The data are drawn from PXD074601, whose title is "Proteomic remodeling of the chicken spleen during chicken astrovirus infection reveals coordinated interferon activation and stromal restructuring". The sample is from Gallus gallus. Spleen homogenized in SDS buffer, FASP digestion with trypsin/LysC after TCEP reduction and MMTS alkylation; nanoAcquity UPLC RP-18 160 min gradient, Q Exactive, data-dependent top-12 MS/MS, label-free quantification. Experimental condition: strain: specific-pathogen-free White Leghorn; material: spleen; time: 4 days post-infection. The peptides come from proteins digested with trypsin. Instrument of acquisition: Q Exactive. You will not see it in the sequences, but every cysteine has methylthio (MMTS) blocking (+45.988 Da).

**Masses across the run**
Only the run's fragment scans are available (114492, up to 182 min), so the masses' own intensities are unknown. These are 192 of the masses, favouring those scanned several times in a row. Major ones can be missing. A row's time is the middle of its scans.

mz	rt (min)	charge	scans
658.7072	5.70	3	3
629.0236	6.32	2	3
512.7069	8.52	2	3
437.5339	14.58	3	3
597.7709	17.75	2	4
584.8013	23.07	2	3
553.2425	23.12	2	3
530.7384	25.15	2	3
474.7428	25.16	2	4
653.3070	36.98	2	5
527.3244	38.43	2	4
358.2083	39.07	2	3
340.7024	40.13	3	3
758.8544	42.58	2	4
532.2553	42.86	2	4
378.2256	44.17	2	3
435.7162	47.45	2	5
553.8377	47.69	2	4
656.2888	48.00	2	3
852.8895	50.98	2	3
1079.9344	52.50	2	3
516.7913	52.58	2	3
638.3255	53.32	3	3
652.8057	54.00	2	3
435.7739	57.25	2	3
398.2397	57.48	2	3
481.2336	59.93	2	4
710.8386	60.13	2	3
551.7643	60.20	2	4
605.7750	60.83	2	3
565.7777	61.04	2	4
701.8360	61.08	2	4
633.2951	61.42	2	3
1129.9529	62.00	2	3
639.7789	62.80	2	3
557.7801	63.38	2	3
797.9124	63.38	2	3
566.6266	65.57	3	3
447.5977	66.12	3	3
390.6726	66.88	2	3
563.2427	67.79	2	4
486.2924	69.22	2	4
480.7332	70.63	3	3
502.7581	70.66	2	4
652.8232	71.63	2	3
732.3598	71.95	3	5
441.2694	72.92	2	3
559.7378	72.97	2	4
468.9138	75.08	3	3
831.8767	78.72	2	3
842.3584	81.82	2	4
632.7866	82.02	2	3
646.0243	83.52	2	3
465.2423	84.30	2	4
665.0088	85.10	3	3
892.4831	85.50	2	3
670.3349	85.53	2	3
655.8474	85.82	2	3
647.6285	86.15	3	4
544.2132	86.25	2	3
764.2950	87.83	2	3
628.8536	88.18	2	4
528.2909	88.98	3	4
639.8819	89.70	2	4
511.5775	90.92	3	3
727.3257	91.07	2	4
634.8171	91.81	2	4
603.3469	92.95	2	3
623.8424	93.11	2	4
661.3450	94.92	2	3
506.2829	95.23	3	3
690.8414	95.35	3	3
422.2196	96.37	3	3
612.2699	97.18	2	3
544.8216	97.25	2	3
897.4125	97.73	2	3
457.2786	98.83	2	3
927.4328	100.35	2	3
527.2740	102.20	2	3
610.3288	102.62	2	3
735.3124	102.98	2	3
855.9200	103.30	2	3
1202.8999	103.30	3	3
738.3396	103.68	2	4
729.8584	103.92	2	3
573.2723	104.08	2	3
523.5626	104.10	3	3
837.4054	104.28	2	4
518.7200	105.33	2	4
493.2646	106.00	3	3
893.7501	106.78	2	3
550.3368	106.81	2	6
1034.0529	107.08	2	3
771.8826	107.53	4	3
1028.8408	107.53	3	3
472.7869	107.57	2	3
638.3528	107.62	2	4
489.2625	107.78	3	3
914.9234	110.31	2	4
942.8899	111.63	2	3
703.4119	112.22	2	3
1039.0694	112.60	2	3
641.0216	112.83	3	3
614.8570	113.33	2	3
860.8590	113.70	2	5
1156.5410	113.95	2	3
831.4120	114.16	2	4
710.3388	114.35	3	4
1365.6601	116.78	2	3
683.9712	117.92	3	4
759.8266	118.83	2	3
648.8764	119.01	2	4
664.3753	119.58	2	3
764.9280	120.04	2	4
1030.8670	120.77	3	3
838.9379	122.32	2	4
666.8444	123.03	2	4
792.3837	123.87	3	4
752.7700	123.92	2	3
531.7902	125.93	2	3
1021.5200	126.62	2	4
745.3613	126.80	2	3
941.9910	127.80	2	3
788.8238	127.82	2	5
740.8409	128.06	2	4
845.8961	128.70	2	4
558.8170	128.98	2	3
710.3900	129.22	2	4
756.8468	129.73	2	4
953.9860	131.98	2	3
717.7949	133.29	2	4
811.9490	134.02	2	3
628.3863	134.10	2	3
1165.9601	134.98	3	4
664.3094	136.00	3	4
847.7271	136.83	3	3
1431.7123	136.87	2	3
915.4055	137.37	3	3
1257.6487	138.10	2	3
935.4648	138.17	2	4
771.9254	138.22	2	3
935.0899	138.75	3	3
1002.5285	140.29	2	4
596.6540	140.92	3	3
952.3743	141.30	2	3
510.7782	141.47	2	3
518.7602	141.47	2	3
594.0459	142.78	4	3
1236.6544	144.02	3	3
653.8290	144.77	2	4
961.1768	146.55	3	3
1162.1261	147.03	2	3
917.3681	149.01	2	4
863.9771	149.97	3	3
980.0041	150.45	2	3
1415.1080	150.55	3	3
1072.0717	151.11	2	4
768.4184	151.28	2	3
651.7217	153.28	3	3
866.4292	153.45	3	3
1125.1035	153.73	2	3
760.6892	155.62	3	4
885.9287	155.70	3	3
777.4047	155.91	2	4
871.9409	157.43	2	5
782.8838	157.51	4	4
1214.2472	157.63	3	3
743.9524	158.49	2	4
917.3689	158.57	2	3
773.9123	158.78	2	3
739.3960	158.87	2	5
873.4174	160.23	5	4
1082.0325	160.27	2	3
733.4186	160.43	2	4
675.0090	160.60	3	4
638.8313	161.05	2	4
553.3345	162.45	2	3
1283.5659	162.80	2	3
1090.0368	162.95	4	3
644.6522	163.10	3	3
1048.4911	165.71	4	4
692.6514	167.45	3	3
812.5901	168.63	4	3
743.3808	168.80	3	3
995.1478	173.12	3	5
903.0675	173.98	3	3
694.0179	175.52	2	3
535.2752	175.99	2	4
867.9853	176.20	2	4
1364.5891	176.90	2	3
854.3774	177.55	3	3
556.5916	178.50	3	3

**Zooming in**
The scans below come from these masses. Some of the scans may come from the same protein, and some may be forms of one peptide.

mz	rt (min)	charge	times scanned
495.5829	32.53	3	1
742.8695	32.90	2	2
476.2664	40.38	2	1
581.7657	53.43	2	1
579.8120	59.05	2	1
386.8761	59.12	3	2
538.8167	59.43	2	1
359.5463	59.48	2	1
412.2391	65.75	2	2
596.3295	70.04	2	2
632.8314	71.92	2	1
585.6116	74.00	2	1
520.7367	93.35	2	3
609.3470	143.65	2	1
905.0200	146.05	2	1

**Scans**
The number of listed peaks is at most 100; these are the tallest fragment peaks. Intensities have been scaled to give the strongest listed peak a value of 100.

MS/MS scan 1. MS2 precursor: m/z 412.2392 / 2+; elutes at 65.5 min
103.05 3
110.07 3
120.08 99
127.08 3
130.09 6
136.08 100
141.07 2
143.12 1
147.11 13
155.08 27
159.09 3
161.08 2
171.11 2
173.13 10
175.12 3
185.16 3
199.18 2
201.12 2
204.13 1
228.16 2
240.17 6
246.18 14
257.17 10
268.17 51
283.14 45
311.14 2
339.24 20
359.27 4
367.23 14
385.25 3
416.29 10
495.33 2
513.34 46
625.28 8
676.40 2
Putative peptide: FYPGLVK
Est. probability: 0.99
Protein: Nucleoside diphosphate kinase (O57535)
Fragment assignments:
- 120.08: imm. F
- 130.09: y1-17
- 136.08: imm. Y
- 143.12: internal GL-28
- 147.11: y1
- 155.08: internal PG
- 171.11: internal GL
- 246.18: y2
- 257.17: y5^2
- 268.17: internal PGL
- 283.14: a2
- 311.14: b2
- 359.27: y3
- 367.23: internal PGLV
- 416.29: y4
- 513.34: y5
- 676.40: y6

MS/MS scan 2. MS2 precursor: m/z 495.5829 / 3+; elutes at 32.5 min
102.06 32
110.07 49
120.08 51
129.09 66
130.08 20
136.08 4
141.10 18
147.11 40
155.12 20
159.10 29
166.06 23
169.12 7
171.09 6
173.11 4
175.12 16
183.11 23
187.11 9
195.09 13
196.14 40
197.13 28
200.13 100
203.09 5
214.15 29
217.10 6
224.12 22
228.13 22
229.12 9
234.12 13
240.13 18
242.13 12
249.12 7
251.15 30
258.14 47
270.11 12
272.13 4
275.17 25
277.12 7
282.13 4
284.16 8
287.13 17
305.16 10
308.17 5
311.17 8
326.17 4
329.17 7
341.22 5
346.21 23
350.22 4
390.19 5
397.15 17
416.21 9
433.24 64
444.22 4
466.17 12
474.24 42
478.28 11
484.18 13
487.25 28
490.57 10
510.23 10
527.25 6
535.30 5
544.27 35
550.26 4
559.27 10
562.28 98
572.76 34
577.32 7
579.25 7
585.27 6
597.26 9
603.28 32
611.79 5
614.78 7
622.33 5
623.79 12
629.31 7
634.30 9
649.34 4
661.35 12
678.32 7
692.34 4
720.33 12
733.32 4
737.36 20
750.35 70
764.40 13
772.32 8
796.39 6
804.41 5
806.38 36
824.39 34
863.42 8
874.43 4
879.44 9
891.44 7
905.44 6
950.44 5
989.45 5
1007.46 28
Putative peptide: NIIHGSDSVESAQK
Est. probability: 0.99
Protein: Nucleoside diphosphate kinase (O57535)
Fragment assignments:
- 102.06: imm. E
- 110.07: imm. H
- 147.11: y1
- 228.13: b2
- 258.14: y2-17
- 275.17: y2
- 287.13: internal SAQ
- 308.17: internal IHG
- 341.22: b3
- 346.21: y3
- 397.15: internal HGSD
- 433.24: y4
- 478.28: b4
- 535.30: b5
- 544.27: y5-18
- 562.28: y5
- 572.76: y11^2
- 622.33: b6
- 629.31: y12^2
- 661.35: y6
- 720.33: b7-17
- 737.36: b7
- 796.39: a8
- 806.38: b8-18
- 824.39: b8
- 863.42: y8
- 905.44: b9-18
- 950.44: y9
- 989.45: y10-18
- 1007.46: y10

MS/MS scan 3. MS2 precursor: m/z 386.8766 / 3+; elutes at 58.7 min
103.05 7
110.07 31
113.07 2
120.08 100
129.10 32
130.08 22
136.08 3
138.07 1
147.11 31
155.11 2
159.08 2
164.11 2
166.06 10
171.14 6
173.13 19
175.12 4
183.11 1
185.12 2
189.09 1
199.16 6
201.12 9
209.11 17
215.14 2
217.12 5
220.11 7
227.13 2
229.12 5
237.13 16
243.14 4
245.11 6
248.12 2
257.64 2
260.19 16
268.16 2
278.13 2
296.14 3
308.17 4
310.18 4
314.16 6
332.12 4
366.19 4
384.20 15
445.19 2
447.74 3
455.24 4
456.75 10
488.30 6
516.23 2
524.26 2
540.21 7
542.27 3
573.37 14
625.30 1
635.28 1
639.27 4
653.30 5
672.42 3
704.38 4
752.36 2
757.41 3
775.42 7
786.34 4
Putative peptide: FVHASEDLLK
Est. probability: 0.99
Protein: Nucleoside diphosphate kinase (O57535)
Fragment assignments:
- 110.07: imm. H
- 120.08: imm. F
- 129.10: y1-18
- 130.08: y1-17
- 147.11: y1
- 201.12: internal DL-28
- 229.12: internal DL
- 237.13: internal VH
- 308.17: internal VHA
- 366.19: b3-18
- 384.20: b3
- 445.19: internal SEDL
- 447.74: y8-18^2
- 455.24: b4
- 456.75: y8^2
- 524.26: b5-18
- 542.27: b5
- 653.30: b6-18
- 704.38: y6
- 757.41: y7-18
- 775.42: y7
- 786.34: b7

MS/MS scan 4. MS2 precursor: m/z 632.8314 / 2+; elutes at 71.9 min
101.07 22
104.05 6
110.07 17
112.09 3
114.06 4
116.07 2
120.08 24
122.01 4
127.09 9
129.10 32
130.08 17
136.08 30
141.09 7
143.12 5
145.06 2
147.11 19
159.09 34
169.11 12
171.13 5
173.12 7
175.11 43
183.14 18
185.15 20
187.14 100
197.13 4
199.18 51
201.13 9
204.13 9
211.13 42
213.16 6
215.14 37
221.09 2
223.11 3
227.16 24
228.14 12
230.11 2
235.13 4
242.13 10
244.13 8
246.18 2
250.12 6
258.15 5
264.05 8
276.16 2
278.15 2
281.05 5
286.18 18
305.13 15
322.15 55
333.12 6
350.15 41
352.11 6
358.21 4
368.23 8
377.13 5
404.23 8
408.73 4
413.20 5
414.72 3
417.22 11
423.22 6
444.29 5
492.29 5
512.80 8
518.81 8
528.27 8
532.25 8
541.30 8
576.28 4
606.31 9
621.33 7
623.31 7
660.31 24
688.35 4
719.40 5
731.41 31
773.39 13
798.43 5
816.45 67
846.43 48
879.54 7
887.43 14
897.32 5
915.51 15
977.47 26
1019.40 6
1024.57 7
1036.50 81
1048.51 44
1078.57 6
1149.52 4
Putative peptide: WYVPLSDKEK
Est. probability: 0.99
Protein: AP-1 complex subunit sigma-2 (AP1S2, A0A8V0XBM2)
Fragment assignments:
- 136.08: imm. Y
- 147.11: y1
- 159.09: imm. W
- 258.15: y2-18
- 276.16: y2
- 322.15: a2
- 350.15: b2
- 408.73: y7^2
- 413.20: internal PLSD
- 528.27: b4-18
- 541.30: internal PLSDK
- 606.31: y5
- 719.40: y6
- 798.43: y7-18
- 816.45: y7
- 915.51: y8
- 1078.57: y9

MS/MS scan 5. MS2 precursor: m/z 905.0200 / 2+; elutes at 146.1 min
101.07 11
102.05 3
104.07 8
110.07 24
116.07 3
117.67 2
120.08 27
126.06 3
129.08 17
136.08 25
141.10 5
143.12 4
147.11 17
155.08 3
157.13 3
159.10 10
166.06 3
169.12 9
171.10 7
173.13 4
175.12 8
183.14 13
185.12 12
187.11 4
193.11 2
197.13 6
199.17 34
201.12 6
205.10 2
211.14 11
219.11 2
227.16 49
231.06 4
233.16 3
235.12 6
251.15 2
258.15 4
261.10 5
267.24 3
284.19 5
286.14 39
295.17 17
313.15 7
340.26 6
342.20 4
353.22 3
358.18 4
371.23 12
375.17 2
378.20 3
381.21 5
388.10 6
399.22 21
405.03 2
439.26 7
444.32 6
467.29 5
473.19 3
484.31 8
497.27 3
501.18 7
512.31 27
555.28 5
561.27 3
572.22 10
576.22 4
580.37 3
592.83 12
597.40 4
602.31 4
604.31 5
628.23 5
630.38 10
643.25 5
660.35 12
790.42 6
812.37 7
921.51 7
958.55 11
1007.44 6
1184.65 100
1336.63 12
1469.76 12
Putative peptide: LLLGDIPESLQGEALLK
Est. probability: 0.90
Protein: Rho/Rac guanine nucleotide exchange factor 18 (ARHGEF18, A0A8V1AFK2)
Fragment assignments:
- 101.07: imm. Q
- 147.11: y1
- 286.14: internal LGD
- 340.26: b3
- 399.22: internal LLGD
- 444.32: y4
- 484.31: a5
- 512.31: b5
- 592.83: y11^2
- 630.38: y6
- 958.55: y9
- 1184.65: y11
- 1469.76: y14

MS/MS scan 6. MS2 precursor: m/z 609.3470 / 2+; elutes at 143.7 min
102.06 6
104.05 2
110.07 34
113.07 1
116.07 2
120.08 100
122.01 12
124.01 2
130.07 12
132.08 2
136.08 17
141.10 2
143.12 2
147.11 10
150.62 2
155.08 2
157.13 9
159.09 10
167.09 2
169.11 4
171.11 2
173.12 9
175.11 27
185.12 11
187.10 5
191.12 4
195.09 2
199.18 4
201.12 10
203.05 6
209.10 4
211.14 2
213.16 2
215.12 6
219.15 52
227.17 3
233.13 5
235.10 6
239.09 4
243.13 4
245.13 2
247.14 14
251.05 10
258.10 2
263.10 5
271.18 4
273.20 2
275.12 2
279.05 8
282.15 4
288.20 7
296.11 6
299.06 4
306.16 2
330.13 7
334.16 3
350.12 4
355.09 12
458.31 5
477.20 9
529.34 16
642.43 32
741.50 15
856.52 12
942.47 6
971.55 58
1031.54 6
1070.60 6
Putative peptide: FVDDVIAAVLR
Est. probability: 0.99
Protein: Prenylcysteine oxidase 1 like (PCYOX1L, A0A8V0YEK9)
Fragment assignments:
- 120.08: imm. F
- 143.12: internal AV-28
- 171.11: internal AV
- 213.16: internal VI
- 219.15: a2
- 247.14: b2
- 271.18: y2-17
- 288.20: y2
- 330.13: internal VDD
- 458.31: y4
- 477.20: b4
- 529.34: y5
- 642.43: y6
- 741.50: y7
- 856.52: y8
- 971.55: y9

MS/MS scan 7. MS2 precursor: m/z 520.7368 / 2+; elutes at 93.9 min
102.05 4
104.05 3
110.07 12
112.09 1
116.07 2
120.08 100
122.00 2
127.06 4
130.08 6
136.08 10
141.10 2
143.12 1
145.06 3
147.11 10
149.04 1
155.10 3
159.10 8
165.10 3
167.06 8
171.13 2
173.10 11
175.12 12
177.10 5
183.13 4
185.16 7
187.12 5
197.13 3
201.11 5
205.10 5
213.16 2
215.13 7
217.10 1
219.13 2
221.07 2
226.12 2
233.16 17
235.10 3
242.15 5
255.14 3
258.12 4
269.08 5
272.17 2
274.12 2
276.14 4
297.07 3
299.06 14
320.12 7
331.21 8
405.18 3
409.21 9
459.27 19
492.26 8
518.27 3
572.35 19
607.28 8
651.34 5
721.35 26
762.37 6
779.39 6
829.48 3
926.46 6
Putative peptide: GDFCIQVGR
Est. probability: 0.99
Protein: Nucleoside diphosphate kinase (O57535)
Fragment assignments:
- 112.09: imm. R-17
- 120.08: imm. F
- 145.06: a2
- 175.12: y1
- 269.08: internal FC-28
- 297.07: internal FC
- 320.12: b3
- 331.21: y3
- 459.27: y4
- 572.35: y5
- 721.35: y6

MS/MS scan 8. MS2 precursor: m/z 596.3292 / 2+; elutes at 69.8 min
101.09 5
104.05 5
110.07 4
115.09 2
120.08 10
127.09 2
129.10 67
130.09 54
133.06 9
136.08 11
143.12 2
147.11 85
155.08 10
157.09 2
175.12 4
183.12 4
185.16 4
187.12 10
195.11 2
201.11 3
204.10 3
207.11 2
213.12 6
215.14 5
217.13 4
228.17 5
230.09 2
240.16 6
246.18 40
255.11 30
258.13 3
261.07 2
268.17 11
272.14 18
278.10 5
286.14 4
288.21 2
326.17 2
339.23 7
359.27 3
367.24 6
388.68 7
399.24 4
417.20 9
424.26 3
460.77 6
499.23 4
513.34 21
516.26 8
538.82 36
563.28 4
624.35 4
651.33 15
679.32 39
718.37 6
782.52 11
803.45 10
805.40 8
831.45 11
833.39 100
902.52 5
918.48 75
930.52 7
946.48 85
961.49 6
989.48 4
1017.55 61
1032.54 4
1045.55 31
Against scan 1, this peptide measures about 368.18 Da heavier. The peaks in common include scan 1's y1, y2, y3 and y5. Moved by the same mass: that scan's b2 to 679.32 (b5 here).
Putative peptide: DRPFYPGLVK
Est. probability: 0.99
Protein: Nucleoside diphosphate kinase (O57535)
Fragment assignments:
- 120.08: imm. F
- 127.09: internal PG-28
- 129.10: y1-18
- 130.09: y1-17
- 136.08: imm. Y
- 147.11: y1
- 155.08: internal PG
- 228.17: y2-18
- 246.18: y2
- 255.11: b2-17
- 268.17: internal PGL
- 272.14: b2
- 359.27: y3
- 367.24: internal PGLV
- 417.20: b7^2
- 460.77: y8^2
- 499.23: b4-17
- 513.34: y5
- 516.26: b4
- 538.82: y9^2
- 651.33: a5
- 679.32: b5
- 805.40: a7
- 833.39: b7
- 918.48: a8
- 946.48: b8
- 1017.55: a9
- 1045.55: b9

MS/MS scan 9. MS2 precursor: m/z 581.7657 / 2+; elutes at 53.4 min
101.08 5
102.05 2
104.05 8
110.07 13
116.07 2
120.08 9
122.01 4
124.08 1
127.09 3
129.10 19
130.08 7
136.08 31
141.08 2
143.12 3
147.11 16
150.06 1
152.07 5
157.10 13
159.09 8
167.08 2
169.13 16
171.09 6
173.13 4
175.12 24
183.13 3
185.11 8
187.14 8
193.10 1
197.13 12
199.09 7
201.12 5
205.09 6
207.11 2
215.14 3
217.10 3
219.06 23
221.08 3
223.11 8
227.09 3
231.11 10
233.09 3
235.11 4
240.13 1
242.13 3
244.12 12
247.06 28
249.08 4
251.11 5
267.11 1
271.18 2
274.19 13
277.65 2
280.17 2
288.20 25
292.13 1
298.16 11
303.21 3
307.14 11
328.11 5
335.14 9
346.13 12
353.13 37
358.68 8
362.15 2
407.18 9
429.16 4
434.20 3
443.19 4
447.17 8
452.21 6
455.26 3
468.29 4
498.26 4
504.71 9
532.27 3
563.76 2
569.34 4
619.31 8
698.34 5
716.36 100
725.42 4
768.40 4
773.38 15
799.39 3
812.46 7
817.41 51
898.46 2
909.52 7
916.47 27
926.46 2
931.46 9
Putative peptide: CPVTPSEEVR
Est. probability: 0.99
Protein: Glutamate--cysteine ligase regulatory subunit (RCJMB04_8g18, Q5ZL03)
Fragment assignments:
- 122.01: a1
- 175.12: y1
- 219.06: a2
- 274.19: y2
- 328.11: b3-18
- 346.13: b3
- 358.68: y6^2
- 429.16: b4-18
- 447.17: b4
- 498.26: y9-18^2
- 532.27: y4
- 619.31: y5
- 698.34: y6-18
- 716.36: y6
- 799.39: y7-18
- 817.41: y7
- 898.46: y8-18
- 916.47: y8

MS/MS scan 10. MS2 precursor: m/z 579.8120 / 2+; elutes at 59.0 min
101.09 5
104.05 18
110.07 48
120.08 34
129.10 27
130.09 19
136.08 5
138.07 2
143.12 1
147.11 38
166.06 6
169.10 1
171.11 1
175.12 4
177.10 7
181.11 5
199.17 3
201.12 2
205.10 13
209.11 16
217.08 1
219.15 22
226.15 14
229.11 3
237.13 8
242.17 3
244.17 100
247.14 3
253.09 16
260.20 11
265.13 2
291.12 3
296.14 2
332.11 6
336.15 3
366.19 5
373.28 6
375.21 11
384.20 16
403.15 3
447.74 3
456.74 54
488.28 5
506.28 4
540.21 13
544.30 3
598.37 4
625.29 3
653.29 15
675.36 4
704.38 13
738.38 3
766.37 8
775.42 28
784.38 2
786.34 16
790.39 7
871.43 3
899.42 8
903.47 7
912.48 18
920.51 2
The same neutral mass as scan 3, at another charge and at about the same time. Recurring here: scan 3's b3, b7, y1, y6, y7 and y8^2.
Putative peptide: FVHASEDLLK
Est. probability: 0.99
Protein: Nucleoside diphosphate kinase (O57535)
Fragment assignments:
- 110.07: imm. H
- 120.08: imm. F
- 129.10: y1-18
- 130.09: y1-17
- 147.11: y1
- 217.08: internal SE
- 219.15: a2
- 247.14: b2
- 260.20: y2
- 296.14: internal HAS
- 332.11: internal SED
- 366.19: b3-18
- 373.28: y3
- 384.20: b3
- 403.15: internal ASED
- 447.74: y8-18^2
- 456.74: y8^2
- 506.28: y9^2
- 704.38: y6
- 775.42: y7
- 786.34: b7
- 871.43: a8
- 899.42: b8
- 912.48: y8

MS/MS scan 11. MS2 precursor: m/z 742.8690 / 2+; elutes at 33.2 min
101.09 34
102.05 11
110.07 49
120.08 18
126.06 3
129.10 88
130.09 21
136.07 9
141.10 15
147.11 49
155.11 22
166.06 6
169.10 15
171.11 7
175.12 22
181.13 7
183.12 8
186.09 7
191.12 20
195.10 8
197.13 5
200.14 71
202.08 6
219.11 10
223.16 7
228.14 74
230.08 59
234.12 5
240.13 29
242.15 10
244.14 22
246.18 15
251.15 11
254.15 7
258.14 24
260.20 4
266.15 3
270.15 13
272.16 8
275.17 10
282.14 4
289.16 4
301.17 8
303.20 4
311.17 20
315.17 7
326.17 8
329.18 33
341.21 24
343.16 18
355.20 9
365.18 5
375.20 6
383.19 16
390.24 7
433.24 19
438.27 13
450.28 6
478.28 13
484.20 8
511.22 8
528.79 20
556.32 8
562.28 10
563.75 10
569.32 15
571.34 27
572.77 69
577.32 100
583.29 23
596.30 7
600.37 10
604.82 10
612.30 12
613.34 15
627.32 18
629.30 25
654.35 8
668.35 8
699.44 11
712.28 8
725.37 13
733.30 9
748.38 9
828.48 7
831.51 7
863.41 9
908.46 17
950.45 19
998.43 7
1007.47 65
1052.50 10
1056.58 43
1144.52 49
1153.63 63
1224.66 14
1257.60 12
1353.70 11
Same neutral mass as scan 2, in a different charge state. Recurring here: scan 2's y2, y4, y5, y8, y9, y10, y11^2 and y12^2.
Putative peptide: NIIHGSDSVESAQK
Est. probability: 0.99
Protein: Nucleoside diphosphate kinase (O57535)
Fragment assignments:
- 110.07: imm. H
- 129.10: y1-18
- 130.09: y1-17
- 147.11: y1
- 200.14: a2
- 228.14: b2
- 258.14: y2-17
- 275.17: y2
- 329.18: y3-17
- 433.24: y4
- 450.28: a4
- 478.28: b4
- 562.28: y5
- 563.75: y11-18^2
- 572.77: y11^2
- 629.30: y12^2
- 748.38: y7
- 863.41: y8
- 950.45: y9
- 1007.47: y10
- 1052.50: b10
- 1144.52: y11
- 1257.60: y12
Another precursor seems to contribute: KEAPPMEKPEVVK (2+), giving y2 246.18, y5 571.34, y6 699.44, y7 828.48, y9 1056.58, y10 1153.63

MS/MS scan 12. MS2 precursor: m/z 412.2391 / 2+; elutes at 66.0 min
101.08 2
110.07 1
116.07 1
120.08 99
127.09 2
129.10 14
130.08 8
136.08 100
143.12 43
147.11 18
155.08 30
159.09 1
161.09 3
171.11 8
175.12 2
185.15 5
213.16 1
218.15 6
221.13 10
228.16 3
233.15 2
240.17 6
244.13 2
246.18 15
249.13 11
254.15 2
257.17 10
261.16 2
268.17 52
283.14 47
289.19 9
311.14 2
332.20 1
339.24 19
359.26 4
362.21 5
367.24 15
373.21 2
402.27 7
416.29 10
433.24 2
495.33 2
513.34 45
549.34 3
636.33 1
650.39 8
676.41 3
The same precursor as scan 1. Recurring here: that scan's b2, y1, y2, y3, y4, y5, y5^2 and y6.
Putative peptide: FYPGLVK
Est. probability: 0.99
Protein: Nucleoside diphosphate kinase (O57535)
Fragment assignments:
- 120.08: imm. F
- 127.09: internal PG-28
- 129.10: y1-18
- 130.08: y1-17
- 136.08: imm. Y
- 143.12: internal GL-28
- 147.11: y1
- 155.08: internal PG
- 171.11: internal GL
- 213.16: internal LV
- 246.18: y2
- 257.17: y5^2
- 268.17: internal PGL
- 283.14: a2
- 311.14: b2
- 359.26: y3
- 367.24: internal PGLV
- 416.29: y4
- 513.34: y5
- 676.41: y6

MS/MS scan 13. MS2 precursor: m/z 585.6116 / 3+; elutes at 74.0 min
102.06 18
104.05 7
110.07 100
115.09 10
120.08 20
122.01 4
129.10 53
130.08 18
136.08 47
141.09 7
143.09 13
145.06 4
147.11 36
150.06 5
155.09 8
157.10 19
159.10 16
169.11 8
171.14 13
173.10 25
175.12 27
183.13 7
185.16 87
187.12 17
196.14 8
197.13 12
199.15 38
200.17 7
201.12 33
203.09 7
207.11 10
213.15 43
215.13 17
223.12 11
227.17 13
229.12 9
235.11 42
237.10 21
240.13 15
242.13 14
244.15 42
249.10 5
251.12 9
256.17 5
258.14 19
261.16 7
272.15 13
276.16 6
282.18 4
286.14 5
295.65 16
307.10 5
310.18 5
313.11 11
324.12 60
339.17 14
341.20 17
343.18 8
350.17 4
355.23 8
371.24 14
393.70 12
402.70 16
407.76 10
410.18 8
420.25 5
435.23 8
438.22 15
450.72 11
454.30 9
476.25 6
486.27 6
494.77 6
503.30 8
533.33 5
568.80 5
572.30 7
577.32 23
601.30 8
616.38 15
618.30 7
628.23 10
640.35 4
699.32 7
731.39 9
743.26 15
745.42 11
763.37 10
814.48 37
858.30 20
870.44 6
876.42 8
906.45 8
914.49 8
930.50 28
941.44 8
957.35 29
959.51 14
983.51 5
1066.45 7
Putative peptide: HTITHVDAIVNECEK
Est. probability: 0.99
Protein: Rho/Rac guanine nucleotide exchange factor 18 (ARHGEF18, A0A8V1AFK2)
Fragment assignments:
- 102.06: imm. E
- 110.07: imm. H
- 130.08: y1-17
- 147.11: y1
- 258.14: y2-18
- 276.16: y2
- 393.70: b7-18^2
- 402.70: b7^2
- 435.23: b4-18
- 438.22: b8^2
- 494.77: b9^2
- 572.30: b5-18
- 1066.45: y9

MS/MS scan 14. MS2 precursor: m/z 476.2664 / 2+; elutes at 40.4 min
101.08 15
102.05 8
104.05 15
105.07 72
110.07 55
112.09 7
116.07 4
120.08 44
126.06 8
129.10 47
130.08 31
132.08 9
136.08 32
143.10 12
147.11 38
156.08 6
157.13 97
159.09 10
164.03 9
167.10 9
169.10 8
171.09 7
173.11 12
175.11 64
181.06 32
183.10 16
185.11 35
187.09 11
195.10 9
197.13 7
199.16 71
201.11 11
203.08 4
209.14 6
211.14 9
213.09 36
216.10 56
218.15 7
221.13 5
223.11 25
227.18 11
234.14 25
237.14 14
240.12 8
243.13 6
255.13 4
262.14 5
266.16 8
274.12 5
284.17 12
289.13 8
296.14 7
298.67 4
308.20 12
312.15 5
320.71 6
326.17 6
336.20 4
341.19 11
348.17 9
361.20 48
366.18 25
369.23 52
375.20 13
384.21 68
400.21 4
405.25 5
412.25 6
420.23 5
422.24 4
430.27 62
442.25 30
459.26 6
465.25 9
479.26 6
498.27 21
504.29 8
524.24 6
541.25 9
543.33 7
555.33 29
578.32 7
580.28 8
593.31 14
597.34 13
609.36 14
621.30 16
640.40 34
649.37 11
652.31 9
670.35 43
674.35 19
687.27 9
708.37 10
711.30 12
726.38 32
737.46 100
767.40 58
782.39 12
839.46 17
Putative peptide: AIPDITGHK
Est. probability: 0.99
Protein: Neuroplastin (NPTN, F1NI46)
Fragment assignments:
- 110.07: imm. H
- 147.11: y1
- 157.13: a2
- 266.16: y2-18
- 284.17: y2
- 296.14: internal TGH
- 341.19: y3
- 375.20: y7-18^2
- 384.21: y7^2
- 555.33: y5
- 621.30: internal PDITGH
- 670.35: y6
- 767.40: y7

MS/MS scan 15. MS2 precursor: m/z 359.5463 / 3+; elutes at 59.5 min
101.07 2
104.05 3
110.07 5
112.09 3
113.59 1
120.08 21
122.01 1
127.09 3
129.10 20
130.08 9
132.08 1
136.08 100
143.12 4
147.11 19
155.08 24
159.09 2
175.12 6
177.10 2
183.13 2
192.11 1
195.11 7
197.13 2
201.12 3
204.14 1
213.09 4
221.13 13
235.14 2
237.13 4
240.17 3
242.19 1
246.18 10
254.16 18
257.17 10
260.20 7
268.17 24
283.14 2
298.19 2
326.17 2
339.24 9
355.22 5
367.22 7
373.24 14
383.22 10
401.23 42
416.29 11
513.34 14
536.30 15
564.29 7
Against scan 8, the neutral mass is about 115.03 Da lighter. The peaks in common include scan 8's y1, y2 and y5. Shifted by that mass: that scan's b4 to 401.23 (b3 here), b5 to 564.29 (b4 here).
Putative peptide: RPFYPGLVK
Est. probability: 0.99
Protein: Nucleoside diphosphate kinase (O57535)
Fragment assignments:
- 112.09: imm. R-17
- 120.08: imm. F
- 127.09: internal PG-28
- 136.08: imm. Y
- 147.11: y1
- 155.08: internal PG
- 192.11: b3-18^2
- 237.13: b2-17
- 246.18: y2
- 254.16: b2
- 257.17: y5^2
- 268.17: internal PGL
- 373.24: a3
- 383.22: b3-18
- 401.23: b3
- 416.29: y4
- 513.34: y5
- 536.30: a4
- 564.29: b4

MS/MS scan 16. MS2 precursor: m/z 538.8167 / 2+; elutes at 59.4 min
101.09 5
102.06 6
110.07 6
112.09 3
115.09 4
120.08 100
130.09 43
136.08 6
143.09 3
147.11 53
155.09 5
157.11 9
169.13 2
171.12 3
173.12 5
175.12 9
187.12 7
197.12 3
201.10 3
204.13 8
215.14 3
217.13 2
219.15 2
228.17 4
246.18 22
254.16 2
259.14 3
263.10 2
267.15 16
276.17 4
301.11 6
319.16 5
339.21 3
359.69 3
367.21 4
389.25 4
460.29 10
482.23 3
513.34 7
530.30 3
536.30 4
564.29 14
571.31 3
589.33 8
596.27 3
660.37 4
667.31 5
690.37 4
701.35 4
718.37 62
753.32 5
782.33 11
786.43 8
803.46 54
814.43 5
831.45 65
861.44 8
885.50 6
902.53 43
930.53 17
The same neutral mass as scan 15, at another charge and at about the same time. The peaks in common include that scan's b2, b4, y1, y2 and y5.
Putative peptide: RPFYPGLVK
Est. probability: 0.98
Protein: Nucleoside diphosphate kinase (O57535)
Fragment assignments:
- 112.09: imm. R-17
- 120.08: imm. F
- 130.09: y1-17
- 136.08: imm. Y
- 147.11: y1
- 228.17: y2-18
- 246.18: y2
- 254.16: b2
- 359.69: b6^2
- 513.34: y5
- 530.30: prec-17^2
- 536.30: a4
- 564.29: b4
- 690.37: a6
- 701.35: b6-17
- 718.37: b6
- 803.46: a7
- 831.45: b7
- 902.53: a8
- 930.53: b8

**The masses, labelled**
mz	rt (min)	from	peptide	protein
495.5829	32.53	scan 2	NIIHGSDSVESAQK	Nucleoside diphosphate kinase (O57535)
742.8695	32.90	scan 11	NIIHGSDSVESAQK	Nucleoside diphosphate kinase (O57535)
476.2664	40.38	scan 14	AIPDITGHK	NPTN
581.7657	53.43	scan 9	CPVTPSEEVR	Glutamate--cysteine ligase regulatory subunit (Q5ZL03)
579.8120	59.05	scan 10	FVHASEDLLK	Nucleoside diphosphate kinase (O57535)
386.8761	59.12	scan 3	FVHASEDLLK	Nucleoside diphosphate kinase (O57535)
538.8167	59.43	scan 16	RPFYPGLVK	Nucleoside diphosphate kinase (O57535)
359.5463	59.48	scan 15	RPFYPGLVK	Nucleoside diphosphate kinase (O57535)
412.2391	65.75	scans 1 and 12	FYPGLVK	Nucleoside diphosphate kinase (O57535)
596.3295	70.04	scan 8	DRPFYPGLVK	Nucleoside diphosphate kinase (O57535)
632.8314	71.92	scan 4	WYVPLSDKEK	AP1S2
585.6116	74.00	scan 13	HTITHVDAIVNECEK	ARHGEF18
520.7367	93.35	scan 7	GDFCIQVGR	Nucleoside diphosphate kinase (O57535)
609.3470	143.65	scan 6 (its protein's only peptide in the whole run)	FVDDVIAAVLR	PCYOX1L (rests on one peptide)
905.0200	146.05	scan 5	LLLGDIPESLQGEALLK	ARHGEF18

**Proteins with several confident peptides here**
- Scans 1, 2, 3, 7, 8, 10, 11, 12, 15 and 16: 6 peptides of Nucleoside diphosphate kinase (O57535). These scans cover residues 41-50, 58-67 and 107-129 of its 153 residues.
- Scans 5 and 13: 2 peptides of Rho/Rac guanine nucleotide exchange factor 18 (ARHGEF18, A0A8V1AFK2). These scans cover residues 844-858 and 1066-1082 of its 1567 residues.